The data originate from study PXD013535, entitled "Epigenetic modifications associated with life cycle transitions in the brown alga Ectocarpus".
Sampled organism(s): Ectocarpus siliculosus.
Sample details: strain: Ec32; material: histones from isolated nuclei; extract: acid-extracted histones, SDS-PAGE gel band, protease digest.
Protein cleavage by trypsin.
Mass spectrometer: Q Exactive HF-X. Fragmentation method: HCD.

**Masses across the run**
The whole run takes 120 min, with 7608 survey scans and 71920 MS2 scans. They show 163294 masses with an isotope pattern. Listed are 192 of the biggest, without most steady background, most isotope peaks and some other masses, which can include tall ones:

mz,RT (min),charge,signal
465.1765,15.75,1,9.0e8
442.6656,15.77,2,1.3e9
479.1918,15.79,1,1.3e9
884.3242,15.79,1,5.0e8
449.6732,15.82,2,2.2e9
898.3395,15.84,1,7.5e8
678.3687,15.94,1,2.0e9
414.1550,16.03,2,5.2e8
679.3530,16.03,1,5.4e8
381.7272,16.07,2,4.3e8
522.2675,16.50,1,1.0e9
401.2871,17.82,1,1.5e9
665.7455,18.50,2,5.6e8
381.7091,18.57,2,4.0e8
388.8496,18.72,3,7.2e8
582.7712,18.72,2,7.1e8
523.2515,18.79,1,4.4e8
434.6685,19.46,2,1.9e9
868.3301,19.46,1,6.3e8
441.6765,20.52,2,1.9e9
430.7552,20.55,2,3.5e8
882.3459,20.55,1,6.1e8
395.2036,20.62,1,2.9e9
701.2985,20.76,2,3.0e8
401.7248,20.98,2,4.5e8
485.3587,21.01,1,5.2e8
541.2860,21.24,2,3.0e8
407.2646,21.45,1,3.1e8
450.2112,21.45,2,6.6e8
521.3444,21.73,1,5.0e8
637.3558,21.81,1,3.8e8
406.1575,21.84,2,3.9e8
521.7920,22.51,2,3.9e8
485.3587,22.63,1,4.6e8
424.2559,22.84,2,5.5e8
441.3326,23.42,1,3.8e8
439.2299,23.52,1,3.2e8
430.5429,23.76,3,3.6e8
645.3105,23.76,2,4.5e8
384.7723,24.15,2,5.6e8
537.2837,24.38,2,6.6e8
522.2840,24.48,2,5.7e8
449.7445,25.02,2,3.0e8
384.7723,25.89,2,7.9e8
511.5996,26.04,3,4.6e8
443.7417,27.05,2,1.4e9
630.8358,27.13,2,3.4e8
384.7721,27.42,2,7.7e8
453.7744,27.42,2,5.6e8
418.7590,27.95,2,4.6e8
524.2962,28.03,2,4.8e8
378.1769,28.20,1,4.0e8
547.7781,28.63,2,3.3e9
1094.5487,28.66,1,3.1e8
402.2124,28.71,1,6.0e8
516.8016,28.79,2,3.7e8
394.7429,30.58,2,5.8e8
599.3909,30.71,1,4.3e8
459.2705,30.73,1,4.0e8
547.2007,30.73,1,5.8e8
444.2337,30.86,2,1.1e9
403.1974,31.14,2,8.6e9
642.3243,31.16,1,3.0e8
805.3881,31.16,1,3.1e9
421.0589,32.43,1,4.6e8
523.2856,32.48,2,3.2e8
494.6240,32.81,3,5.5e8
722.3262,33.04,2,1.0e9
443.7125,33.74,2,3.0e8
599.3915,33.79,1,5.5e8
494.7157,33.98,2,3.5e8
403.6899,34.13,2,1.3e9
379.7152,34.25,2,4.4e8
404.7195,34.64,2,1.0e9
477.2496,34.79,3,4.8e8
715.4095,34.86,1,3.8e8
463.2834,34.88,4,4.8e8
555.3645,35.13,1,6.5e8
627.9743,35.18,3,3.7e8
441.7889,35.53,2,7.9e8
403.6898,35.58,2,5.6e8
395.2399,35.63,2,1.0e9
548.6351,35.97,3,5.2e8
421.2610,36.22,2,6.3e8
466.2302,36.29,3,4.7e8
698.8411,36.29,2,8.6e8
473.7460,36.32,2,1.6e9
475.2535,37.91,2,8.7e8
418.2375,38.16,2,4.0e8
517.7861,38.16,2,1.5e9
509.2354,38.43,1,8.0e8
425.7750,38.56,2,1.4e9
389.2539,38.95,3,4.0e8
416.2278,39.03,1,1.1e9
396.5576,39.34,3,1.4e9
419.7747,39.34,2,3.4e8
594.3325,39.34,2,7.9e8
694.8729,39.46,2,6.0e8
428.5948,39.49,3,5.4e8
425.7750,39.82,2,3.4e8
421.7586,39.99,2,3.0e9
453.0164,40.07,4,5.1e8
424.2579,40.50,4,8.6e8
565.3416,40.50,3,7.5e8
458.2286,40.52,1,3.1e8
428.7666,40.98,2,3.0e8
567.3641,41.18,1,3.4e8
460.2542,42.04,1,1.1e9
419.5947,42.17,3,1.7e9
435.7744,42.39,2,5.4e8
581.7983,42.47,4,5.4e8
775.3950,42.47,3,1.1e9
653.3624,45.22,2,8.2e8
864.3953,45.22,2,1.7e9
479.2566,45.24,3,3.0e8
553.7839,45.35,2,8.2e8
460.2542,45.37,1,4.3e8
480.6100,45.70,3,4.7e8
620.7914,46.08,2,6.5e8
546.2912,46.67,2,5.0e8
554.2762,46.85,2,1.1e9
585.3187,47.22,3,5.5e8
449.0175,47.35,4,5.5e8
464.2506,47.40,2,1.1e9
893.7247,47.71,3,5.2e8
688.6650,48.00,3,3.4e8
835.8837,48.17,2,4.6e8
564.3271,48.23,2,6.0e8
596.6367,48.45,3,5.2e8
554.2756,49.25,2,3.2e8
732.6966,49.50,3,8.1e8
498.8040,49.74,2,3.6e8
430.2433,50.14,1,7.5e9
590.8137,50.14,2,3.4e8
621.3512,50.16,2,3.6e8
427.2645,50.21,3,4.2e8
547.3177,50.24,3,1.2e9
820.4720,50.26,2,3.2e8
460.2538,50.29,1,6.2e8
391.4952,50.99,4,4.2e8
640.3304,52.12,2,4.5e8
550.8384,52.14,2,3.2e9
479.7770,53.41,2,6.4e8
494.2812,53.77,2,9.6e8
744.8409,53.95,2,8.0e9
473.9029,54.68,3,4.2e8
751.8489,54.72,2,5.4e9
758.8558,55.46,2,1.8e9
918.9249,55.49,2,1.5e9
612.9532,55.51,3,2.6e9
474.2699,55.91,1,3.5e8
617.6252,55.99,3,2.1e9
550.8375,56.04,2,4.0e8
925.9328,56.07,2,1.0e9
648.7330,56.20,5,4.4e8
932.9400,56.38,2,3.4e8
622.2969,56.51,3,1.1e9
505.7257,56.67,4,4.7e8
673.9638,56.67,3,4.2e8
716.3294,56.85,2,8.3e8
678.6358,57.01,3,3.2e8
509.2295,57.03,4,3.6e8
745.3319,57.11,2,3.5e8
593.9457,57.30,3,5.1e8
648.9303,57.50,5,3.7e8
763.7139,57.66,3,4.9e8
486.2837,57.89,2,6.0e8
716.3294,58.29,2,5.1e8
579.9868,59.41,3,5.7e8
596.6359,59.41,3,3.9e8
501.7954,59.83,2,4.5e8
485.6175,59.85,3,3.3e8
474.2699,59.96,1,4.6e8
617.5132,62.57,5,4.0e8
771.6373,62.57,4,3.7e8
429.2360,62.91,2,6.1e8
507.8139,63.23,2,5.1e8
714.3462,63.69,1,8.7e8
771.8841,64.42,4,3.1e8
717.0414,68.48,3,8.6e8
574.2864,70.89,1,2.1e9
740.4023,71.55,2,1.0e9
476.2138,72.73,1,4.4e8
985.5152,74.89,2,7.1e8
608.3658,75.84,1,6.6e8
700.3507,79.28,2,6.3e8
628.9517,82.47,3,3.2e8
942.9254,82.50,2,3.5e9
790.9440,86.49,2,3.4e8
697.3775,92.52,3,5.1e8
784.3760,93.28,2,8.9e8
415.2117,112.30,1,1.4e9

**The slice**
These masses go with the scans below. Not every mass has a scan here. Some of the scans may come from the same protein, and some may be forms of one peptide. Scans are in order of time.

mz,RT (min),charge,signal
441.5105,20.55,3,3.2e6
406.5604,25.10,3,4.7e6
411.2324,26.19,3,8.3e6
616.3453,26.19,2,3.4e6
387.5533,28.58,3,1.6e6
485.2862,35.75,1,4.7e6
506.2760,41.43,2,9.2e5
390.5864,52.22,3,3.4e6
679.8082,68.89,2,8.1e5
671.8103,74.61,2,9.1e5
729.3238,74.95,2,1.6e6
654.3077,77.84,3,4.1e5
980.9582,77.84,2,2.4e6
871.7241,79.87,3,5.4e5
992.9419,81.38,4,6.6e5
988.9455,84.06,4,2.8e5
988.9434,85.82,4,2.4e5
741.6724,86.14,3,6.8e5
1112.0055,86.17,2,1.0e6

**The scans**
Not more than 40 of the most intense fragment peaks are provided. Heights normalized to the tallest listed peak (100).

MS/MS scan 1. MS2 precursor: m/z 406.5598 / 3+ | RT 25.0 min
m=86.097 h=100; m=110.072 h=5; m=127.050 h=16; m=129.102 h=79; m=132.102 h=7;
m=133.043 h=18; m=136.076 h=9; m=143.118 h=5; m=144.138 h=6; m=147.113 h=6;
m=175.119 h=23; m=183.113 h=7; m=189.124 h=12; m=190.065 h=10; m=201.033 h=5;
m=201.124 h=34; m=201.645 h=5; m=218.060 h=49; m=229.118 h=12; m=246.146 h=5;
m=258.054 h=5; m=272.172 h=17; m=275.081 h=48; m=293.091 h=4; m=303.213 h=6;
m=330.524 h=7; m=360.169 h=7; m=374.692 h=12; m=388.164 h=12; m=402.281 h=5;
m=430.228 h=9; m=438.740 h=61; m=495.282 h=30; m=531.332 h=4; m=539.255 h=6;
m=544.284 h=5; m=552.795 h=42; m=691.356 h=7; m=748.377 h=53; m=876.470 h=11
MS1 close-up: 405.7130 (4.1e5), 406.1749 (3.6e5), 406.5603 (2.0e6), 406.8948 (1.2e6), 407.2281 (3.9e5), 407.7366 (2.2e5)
First choice: IDIKGC[Carbamidomethyl]EVKR [very strong, 99%]
Ion assignments:
y1	175.119
y2	303.213
y3	402.281
y3++	201.645
y5	691.356
y6	748.377
y6++	374.692
y7	876.470
y7++	438.740
y8++	495.282
y8+++	330.524
y9++	552.795
b2	229.118
y7-NH3++	430.228
y9-NH3++	544.284
a2	201.124
internal-GC[Carbamidomethyl]-CO	190.065
internal-GC[Carbamidomethyl]	218.060
imm L/I	86.097
imm C(cam)	133.043

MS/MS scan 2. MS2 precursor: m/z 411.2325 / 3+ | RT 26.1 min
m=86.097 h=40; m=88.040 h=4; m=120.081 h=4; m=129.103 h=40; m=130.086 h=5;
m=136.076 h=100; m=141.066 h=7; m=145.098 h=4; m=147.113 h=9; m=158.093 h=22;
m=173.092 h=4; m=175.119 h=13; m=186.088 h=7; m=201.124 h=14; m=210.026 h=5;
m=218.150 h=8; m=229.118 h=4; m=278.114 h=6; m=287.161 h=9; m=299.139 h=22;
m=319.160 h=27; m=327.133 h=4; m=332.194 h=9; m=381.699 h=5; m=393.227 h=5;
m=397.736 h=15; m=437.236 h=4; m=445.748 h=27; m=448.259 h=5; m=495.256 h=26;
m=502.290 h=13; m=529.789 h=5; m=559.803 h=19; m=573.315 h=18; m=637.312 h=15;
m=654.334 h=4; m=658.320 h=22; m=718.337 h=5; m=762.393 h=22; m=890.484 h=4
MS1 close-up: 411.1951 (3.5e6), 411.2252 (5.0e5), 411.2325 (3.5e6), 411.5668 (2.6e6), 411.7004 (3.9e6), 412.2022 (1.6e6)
Compared with scan 1, the neutral mass is about 14.02 Da heavier. Shared peaks include scan 1's b2 and y1. Shifted by that mass, divided by the ion's charge: that scan's y6 to 762.393, y6++ to 381.699, y7 to 890.484, y7++ to 445.748, y8++ to 502.290.
First choice: IDIKGC[Carbamidomethyl]EVK[Methyl]R [very strong, 99%]
Ion assignments:
y1	175.119
y6	762.393
y6++	381.699
y7	890.484
y7++	445.748
y8++	502.290
y9++	559.803
b2	229.118
y1-NH3	158.093
y7-NH3++	437.236
a2	201.124
imm L/I	86.097
imm D	88.040

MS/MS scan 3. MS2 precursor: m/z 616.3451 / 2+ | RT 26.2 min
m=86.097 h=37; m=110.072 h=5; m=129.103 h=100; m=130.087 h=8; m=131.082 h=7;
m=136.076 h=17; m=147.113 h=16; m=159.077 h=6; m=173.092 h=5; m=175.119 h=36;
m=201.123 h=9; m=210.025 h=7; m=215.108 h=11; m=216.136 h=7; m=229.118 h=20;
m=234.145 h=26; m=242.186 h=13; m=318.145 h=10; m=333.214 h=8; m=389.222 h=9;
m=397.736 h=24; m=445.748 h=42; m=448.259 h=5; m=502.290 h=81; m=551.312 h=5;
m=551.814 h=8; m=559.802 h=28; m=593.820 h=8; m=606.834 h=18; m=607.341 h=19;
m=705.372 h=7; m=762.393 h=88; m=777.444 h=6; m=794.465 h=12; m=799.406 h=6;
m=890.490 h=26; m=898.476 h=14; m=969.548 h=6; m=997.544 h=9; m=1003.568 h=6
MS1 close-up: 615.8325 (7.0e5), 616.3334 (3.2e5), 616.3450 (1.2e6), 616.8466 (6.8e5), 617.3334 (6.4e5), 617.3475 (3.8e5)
Same neutral mass as scan 2, in a different charge state and at about the same time. The peaks in common include scan 2's b2, y1, y6, y7, y7++, y8++ and y9++.
First choice: IDIKGC[Carbamidomethyl]EVK[Methyl]R [very strong, 99%]
Ion assignments:
y1	175.119
y5	705.372
y6	762.393
y7	890.490
y7++	445.748
y8	1003.568
y8++	502.290
y9++	559.802
b2	229.118
a2	201.123
p-H2O++	607.341
internal-IK	242.186
imm L/I	86.097

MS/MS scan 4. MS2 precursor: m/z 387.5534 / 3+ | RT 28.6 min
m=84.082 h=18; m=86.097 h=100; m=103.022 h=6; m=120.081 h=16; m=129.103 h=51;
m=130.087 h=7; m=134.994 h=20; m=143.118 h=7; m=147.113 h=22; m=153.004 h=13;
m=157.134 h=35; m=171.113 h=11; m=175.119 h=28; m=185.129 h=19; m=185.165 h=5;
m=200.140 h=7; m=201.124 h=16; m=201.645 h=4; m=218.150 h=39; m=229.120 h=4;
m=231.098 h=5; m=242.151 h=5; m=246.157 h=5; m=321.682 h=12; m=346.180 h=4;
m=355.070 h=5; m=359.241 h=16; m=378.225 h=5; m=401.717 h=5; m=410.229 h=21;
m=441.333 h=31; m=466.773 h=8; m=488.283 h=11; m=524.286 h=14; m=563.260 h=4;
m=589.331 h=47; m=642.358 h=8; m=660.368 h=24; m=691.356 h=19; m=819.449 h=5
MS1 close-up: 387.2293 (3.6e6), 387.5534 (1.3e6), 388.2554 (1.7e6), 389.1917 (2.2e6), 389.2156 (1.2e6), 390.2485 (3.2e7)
Compared with scan 1, the neutral mass is about 57.02 Da lighter. Shared peaks include scan 1's b2, y1 and y3++. Moved by the same mass, divided by the ion's charge: scan 1's y6 to 691.356, y6++ to 346.180, y7 to 819.449, y7++ to 410.229, y8++ to 466.773.
First choice: IDIKGCEVKR [very strong, 99%]
Ion assignments:
y1	175.119
y3++	201.645
y6	691.356
y6++	346.180
y7	819.449
y7++	410.229
y8++	466.773
y9++	524.286
b2	229.120
y7-NH3++	401.717
a2	201.124
imm K-NH3	84.082
imm L/I	86.097

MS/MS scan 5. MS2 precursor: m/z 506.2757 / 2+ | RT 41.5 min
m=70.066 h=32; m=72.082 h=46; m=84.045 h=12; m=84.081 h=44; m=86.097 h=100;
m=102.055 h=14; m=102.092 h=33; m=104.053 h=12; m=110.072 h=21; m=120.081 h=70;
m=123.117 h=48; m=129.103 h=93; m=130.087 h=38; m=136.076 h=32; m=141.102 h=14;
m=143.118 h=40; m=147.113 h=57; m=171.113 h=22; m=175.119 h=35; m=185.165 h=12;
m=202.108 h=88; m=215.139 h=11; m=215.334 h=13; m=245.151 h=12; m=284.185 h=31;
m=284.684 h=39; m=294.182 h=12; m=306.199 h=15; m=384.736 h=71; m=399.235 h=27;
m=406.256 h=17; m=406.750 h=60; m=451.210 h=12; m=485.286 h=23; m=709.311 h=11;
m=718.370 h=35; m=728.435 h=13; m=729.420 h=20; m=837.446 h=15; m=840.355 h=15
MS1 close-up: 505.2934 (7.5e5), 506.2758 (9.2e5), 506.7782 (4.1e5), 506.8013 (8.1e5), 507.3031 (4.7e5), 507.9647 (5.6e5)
First choice: RMYPLGFK [strong, 90%]
Ion assignments:
y1	147.113
y2	294.182
b3	451.210
b6	718.370
y1-H2O	129.103
y1-NH3	130.087
imm P	70.066
imm K-NH3	84.081
imm L/I	86.097
imm M	104.053
imm F	120.081
imm Y	136.076

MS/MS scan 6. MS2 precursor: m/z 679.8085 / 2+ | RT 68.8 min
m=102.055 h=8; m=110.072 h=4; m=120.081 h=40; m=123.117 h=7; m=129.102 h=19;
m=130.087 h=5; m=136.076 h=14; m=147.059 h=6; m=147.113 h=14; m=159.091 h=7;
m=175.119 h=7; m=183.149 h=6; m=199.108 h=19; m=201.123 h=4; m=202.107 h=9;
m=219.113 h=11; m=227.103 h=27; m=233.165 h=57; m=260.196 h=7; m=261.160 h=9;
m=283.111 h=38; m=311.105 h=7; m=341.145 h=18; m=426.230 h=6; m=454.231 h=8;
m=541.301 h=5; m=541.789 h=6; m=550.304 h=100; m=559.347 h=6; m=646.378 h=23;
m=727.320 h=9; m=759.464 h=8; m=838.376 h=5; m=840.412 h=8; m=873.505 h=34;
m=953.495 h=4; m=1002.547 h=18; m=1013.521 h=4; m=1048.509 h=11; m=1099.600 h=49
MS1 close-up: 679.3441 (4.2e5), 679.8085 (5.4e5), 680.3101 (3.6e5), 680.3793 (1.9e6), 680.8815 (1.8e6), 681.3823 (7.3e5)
First choice: no confident match

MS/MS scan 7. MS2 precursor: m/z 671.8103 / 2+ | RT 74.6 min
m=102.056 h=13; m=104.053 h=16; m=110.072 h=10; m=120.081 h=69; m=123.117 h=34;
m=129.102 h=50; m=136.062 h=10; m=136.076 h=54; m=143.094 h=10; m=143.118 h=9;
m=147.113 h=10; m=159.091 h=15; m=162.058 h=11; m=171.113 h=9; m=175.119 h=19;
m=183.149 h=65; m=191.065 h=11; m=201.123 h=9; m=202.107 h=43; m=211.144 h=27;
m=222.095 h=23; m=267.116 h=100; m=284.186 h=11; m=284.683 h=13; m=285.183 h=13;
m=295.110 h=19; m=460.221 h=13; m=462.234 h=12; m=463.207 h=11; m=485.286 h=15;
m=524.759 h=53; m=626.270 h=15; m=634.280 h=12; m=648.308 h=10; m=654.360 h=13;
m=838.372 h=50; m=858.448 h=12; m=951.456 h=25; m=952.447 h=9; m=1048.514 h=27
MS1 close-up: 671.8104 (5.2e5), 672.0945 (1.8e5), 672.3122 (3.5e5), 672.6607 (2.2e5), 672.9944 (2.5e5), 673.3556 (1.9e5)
First choice: MYPLGFKEWGD [very strong, 99%]
Ion assignments:
y2	191.065
y5	634.280
y7	838.372
y8	951.456
y9	1048.514
y9++	524.759
b2	295.110
a2	267.116
internal-LG-CO	143.118
internal-LG	171.113
internal-PL-CO	183.149
internal-PL	211.144
internal-GFKE	462.234
imm E	102.056
imm M	104.053
imm F	120.081
imm Y	136.076
imm W	159.091

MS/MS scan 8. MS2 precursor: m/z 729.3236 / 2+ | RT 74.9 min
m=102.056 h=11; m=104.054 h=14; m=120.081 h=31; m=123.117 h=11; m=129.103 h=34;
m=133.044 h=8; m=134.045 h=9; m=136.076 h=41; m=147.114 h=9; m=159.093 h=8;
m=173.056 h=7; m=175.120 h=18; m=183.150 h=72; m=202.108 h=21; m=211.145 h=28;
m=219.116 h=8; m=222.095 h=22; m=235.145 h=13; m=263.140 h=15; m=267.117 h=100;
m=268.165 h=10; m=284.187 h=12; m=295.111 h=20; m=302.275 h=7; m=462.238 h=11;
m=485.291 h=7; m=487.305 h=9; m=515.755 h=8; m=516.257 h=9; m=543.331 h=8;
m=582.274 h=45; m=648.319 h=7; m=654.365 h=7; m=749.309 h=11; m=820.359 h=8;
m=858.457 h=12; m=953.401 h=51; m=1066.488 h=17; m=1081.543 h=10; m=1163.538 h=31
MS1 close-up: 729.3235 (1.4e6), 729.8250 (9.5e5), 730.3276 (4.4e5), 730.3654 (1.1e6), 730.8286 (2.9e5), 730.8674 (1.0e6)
Relative to scan 7, this peptide measures about 115.03 Da heavier. Shared peaks include scan 7's b2. Moved by the same mass, divided by the ion's charge: that scan's y5 to 749.309 (y6 here), y7 to 953.401 (y8 here), y8 to 1066.488 (y9 here), y9 to 1163.538 (y10 here), y9++ to 582.274 (y10++ here).
First choice: MYPLGFKEWGDD [strong, 85%]
Ion assignments:
y1	134.045
y6	749.309
y8	953.401
y9	1066.488
y10	1163.538
y10++	582.274
b2	295.111
a2	267.117
internal-GD	173.056
internal-PL-CO	183.150
internal-PL	211.145
internal-PLG	268.165
internal-GFKE	462.238
internal-PLGFK	543.331
imm E	102.056
imm M	104.054
imm F	120.081
imm Y	136.076
imm W	159.093

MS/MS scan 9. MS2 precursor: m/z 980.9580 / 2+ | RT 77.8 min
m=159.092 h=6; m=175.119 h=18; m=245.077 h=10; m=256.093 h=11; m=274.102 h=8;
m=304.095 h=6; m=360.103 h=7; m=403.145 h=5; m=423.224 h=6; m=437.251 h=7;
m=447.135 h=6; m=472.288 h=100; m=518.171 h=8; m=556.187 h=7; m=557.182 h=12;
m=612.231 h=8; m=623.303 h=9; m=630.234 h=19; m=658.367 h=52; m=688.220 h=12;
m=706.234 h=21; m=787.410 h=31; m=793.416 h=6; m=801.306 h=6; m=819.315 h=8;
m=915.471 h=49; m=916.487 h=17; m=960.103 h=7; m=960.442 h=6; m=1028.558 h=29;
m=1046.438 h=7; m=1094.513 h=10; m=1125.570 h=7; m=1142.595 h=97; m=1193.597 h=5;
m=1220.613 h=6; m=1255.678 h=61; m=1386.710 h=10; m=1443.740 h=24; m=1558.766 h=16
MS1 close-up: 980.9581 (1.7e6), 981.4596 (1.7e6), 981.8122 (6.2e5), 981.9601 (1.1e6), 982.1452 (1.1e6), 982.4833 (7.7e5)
First choice: ASDEDGMINLQEWPTVR [very strong, 99%]
Ion assignments:
y1	175.119
y4	472.288
y5	658.367
y6	787.410
y7	915.471
y8	1028.558
y9	1142.595
y10	1255.678
y11	1386.710
y12	1443.740
y13	1558.766
b3	274.102
b4	403.145
b5	518.171
b7	706.234
b8	819.315
b10	1046.438
y9-NH3	1125.570
b3-H2O	256.093
b6-H2O	557.182
b7-H2O	688.220
b8-H2O	801.306
internal-DE	245.077
internal-DGM	304.095
internal-DED	360.103
internal-SDED	447.135
imm W	159.092

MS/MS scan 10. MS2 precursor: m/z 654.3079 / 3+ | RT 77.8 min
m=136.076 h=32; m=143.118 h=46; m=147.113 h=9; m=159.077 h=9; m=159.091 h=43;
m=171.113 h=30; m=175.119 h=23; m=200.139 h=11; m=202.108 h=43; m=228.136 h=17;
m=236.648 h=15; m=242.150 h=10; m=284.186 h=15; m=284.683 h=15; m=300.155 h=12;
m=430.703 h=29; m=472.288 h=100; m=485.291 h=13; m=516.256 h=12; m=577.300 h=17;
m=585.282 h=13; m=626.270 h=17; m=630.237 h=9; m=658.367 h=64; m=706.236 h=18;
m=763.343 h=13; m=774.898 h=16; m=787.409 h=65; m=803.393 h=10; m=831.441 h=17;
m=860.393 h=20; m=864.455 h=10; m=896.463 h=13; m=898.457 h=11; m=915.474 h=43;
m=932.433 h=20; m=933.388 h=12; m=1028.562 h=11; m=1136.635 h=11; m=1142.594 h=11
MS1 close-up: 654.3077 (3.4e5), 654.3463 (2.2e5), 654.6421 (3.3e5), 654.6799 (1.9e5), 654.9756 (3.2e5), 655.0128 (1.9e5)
Same neutral mass as scan 9, at another charge and at about the same time. Shared peaks include scan 9's b7, y1, y4, y5, y6, y7, y8 and y9.
First choice: ASDEDGMINLQEWPTVR [very strong, 99%]
Ion assignments:
y1	175.119
y4	472.288
y4++	236.648
y5	658.367
y6	787.409
y7	915.474
y8	1028.562
y9	1142.594
b2	159.077
b7	706.236
y4-NH3++	228.136
internal-LQ	242.150
imm W	159.091

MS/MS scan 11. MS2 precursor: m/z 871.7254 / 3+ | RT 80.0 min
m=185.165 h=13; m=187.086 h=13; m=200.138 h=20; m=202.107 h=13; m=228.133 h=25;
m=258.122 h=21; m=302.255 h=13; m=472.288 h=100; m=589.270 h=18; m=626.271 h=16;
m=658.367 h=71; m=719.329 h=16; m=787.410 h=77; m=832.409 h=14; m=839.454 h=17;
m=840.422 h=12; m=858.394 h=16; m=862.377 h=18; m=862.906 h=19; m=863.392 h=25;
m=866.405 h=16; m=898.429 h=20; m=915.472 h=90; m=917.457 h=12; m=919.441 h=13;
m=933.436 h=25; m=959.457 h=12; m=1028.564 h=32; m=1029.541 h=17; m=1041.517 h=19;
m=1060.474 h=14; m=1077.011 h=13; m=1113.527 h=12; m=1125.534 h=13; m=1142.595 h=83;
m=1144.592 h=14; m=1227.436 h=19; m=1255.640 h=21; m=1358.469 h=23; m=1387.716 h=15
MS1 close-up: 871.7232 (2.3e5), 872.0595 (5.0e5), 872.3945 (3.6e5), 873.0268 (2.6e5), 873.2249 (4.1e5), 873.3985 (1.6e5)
Compared with scan 10, this peptide measures about 652.25 Da heavier. The peaks in common include scan 10's y4, y5, y6, y7, y8 and y9. Moved by the same mass: that scan's b7 to 1358.469 (b12 here).
First choice: DM[Oxidation]KFDASDEDGMINLQEWPTVR [moderate, 70%] or DMKFDASDEDGM[Oxidation]INLQEWPTVR [very weak, 20%]
The fragments leave the site open.
Ion assignments, assuming the first:
y4	472.288
y5	658.367
y6	787.410
y7	915.472
y8	1028.564
y9	1142.595
b11	1227.436
b12	1358.469
y4-NH3++	228.133
y7-NH3	898.429

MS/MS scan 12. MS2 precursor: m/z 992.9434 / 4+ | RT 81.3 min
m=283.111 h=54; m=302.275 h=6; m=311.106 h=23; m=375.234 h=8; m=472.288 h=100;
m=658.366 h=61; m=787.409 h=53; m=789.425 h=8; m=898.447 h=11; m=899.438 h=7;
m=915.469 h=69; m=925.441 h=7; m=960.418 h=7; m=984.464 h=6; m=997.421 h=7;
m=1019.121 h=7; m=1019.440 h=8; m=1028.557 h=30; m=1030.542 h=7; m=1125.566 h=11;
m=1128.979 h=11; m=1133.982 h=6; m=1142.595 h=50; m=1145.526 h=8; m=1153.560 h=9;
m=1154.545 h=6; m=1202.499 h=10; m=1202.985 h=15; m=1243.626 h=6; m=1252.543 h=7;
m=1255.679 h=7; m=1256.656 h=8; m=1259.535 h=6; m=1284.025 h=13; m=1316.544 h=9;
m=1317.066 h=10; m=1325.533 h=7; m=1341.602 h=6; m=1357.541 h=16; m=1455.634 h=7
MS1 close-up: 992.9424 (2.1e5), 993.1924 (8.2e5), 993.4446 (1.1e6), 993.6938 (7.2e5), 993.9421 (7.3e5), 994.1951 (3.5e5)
First choice: M[Oxidation]YPLGFKEWGDDM[Dioxidation]KFDASDEDGMINLQEWPTVR [very weak, 15%] or M[Oxidation]YPLGFKEWGDDMKFDASDEDGM[Dioxidation]INLQEWPTVR [very weak, 10%] or M[Oxidation]YPLGFKEW[Dioxidation]GDDMKFDASDEDGMINLQEWPTVR [very weak, 5%]
The fragments leave the site open.
Ion assignments, assuming the first:
y3	375.234
y4	472.288
y5	658.366
y6	787.409
y7	915.469
y8	1028.557
y9	1142.595
y10	1255.679
b2	311.106
b12	1455.634
b23++	1357.541
y7-NH3	898.447
y9-NH3	1125.566
b7-CH4SO	789.425
a2	283.111

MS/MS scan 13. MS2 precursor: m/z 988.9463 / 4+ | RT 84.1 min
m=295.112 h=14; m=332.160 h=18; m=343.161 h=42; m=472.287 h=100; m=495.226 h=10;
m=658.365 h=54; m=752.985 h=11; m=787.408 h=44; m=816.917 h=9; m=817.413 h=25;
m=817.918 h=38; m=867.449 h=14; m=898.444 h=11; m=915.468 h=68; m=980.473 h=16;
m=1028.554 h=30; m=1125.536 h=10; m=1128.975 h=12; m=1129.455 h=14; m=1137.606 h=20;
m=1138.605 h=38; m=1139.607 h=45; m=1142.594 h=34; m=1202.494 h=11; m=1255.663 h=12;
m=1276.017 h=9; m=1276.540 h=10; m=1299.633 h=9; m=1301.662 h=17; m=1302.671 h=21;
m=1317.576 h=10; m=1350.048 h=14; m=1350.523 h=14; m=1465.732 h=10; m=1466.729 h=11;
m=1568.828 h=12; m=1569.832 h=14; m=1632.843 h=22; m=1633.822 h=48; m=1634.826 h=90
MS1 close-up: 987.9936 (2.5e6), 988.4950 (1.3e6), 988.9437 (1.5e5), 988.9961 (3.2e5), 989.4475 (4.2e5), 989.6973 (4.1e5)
Compared with scan 10, this peptide measures about 1991.85 Da heavier. The peaks in common include that scan's y4, y5, y6, y7, y8 and y9.
First choice: MYPLGFKEWGDDM[Oxidation]KFDASDEDGM[Oxidation]INLQEWPTVR [moderate, 80%] or M[Oxidation]YPLGFKEWGDDMKFDASDEDGM[Oxidation]INLQEWPTVR [very weak, 10%]
The fragments leave the site open.
Ion assignments, assuming the first:
y4	472.287
y5	658.365
y6	787.408
y7	915.468
y8	1028.554
y9	1142.594
y10	1255.663
b2	295.112
b22++	1276.017
y7-NH3	898.444

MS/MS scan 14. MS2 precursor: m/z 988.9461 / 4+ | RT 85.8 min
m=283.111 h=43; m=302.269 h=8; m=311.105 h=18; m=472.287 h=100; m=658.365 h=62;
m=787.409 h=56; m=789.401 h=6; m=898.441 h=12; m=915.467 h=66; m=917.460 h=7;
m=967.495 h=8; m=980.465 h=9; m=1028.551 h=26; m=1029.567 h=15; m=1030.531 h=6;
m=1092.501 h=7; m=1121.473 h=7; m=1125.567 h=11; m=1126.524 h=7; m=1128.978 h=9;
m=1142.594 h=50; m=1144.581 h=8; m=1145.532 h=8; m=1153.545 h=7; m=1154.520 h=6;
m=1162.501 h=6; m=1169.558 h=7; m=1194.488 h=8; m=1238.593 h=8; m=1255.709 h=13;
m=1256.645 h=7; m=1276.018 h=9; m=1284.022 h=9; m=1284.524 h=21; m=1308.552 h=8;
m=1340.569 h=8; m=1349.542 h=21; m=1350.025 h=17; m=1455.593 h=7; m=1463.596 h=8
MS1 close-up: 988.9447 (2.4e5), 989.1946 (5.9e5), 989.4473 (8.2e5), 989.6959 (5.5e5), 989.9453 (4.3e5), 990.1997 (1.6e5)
Compared with scan 10, this peptide measures about 1991.85 Da heavier. Recurring here: that scan's y4, y5, y6, y7, y8 and y9.
First choice: M[Oxidation]YPLGFKEWGDDM[Oxidation]KFDASDEDGMINLQEWPTVR [weak, 60%] or M[Oxidation]YPLGFKEWGDDMKFDASDEDGM[Oxidation]INLQEWPTVR [very weak, 25%]
The fragments leave the site open.
Ion assignments, assuming the first:
y4	472.287
y5	658.365
y6	787.409
y7	915.467
y8	1028.551
y9	1142.594
b2	311.105
b22++	1284.022
b23++	1349.542
y7-NH3	898.441
y9-NH3	1125.567
a2	283.111
b22++ iso1	1284.524

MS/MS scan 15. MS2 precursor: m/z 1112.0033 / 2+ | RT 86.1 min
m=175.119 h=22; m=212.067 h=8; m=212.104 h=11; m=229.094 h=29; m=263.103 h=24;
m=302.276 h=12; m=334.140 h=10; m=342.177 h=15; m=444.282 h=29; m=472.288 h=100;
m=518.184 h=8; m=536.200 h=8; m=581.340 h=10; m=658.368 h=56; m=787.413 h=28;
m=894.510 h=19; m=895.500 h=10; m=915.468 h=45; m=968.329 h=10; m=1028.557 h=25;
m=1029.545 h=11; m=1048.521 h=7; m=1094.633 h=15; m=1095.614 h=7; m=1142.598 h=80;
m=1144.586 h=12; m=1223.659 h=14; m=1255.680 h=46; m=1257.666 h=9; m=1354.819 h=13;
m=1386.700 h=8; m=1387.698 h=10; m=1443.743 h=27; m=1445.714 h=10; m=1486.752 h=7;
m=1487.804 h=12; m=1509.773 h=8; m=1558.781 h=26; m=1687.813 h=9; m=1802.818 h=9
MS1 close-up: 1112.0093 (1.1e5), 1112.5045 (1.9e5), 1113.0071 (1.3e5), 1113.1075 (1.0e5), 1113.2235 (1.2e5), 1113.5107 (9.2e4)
Against scan 10, the neutral mass is about 262.09 Da heavier. The peaks in common include scan 10's y1, y4, y5, y6, y7, y8 and y9. Moved by the same mass: that scan's b7 to 968.329 (b9 here).
First choice: FDASDEDGMINLQEWPTVR [very strong, 99%]
Ion assignments:
y1	175.119
y4	472.288
y5	658.368
y6	787.413
y7	915.468
y8	1028.557
y9	1142.598
y10	1255.680
y12	1443.743
y13	1558.781
y14	1687.813
b2	263.103
b3	334.140
b5	536.200
b9	968.329
b5-H2O	518.184
Looks chimeric with: NNITGLVDYMKNPTTYDGLESIAEIHPSIK [z=3] - b2 229.094, b3 342.177, y4 444.282, y5 581.340, y8 894.510, y11 1223.659

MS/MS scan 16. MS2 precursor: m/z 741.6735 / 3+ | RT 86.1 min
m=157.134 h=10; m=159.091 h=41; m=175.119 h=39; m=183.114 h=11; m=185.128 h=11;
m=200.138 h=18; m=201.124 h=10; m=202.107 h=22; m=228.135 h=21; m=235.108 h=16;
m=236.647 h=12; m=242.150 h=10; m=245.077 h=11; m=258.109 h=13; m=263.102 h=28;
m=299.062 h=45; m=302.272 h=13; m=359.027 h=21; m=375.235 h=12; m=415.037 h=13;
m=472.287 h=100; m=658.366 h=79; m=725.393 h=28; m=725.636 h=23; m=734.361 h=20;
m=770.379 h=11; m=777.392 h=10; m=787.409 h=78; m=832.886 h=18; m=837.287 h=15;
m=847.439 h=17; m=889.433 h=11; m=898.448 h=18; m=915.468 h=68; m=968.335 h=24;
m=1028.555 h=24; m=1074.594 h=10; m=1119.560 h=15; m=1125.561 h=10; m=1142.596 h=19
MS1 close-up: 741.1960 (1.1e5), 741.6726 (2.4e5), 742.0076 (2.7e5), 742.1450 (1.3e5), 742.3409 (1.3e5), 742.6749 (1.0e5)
The same neutral mass as scan 15, in a different charge state and at about the same time. Recurring here: that scan's b9, y1, y4, y5, y6, y7, y8 and y9.
First choice: FDASDEDGMINLQEWPTVR [very strong, 99%]
Ion assignments:
y1	175.119
y3	375.235
y4	472.287
y4++	236.647
y5	658.366
y6	787.409
y7	915.468
y8	1028.555
y9	1142.596
b2	263.102
b8	837.287
b9	968.335
y4-NH3++	228.135
y6-NH3	770.379
y7-NH3	898.448
y9-NH3	1125.561
a2	235.108
internal-TV-H2O	183.114
internal-TV	201.124
internal-LQ	242.150
internal-DE	245.077
internal-QE	258.109
imm W	159.091

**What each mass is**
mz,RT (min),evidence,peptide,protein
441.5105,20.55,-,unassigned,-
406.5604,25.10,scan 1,IDIKGC[Carbamidomethyl]EVKR,Alkaline phosphatase (D7FLI4)
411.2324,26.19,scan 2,IDIKGC[Carbamidomethyl]EVK[Methyl]R,Alkaline phosphatase (D7FLI4)
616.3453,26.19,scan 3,IDIKGC[Carbamidomethyl]EVK[Methyl]R,Alkaline phosphatase (D7FLI4)
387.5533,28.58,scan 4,IDIKGCEVKR,Alkaline phosphatase (D7FLI4)
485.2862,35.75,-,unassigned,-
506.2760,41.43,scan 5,RMYPLGFK,Alkaline phosphatase (D7FLI4)
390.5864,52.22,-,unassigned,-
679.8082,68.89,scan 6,unassigned,-
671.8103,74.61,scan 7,MYPLGFKEWGD,Alkaline phosphatase (D7FLI4)
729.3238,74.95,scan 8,MYPLGFKEWGDD,Alkaline phosphatase (D7FLI4)
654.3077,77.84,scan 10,ASDEDGMINLQEWPTVR,Alkaline phosphatase (D7FLI4)
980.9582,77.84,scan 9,ASDEDGMINLQEWPTVR,Alkaline phosphatase (D7FLI4)
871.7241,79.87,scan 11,DM[Oxidation]KFDASDEDGMINLQEWPTVR (site uncertain),Alkaline phosphatase (D7FLI4)
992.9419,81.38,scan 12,M[Oxidation]YPLGFKEWGDDM[Dioxidation]KFDASDEDGMINLQEWPTVR (only a guess),"Alkaline phosphatase (D7FLI4), if the peptide is right"
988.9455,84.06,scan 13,MYPLGFKEWGDDM[Oxidation]KFDASDEDGM[Oxidation]INLQEWPTVR (site uncertain),Alkaline phosphatase (D7FLI4)
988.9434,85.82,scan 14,M[Oxidation]YPLGFKEWGDDM[Oxidation]KFDASDEDGMINLQEWPTVR (site uncertain),Alkaline phosphatase (D7FLI4)
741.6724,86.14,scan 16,FDASDEDGMINLQEWPTVR,Alkaline phosphatase (D7FLI4)
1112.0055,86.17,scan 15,FDASDEDGMINLQEWPTVR,Alkaline phosphatase (D7FLI4)

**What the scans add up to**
- Scans 1, 2, 3, 4, 5, 7, 8, 9, 10, 11, 13, 14, 15 and 16: 8 peptides of Alkaline phosphatase (Esi_0016_0048, D7FLI4). These scans cover residues 229-271 of its 503 residues. Scan 12 may belong here too.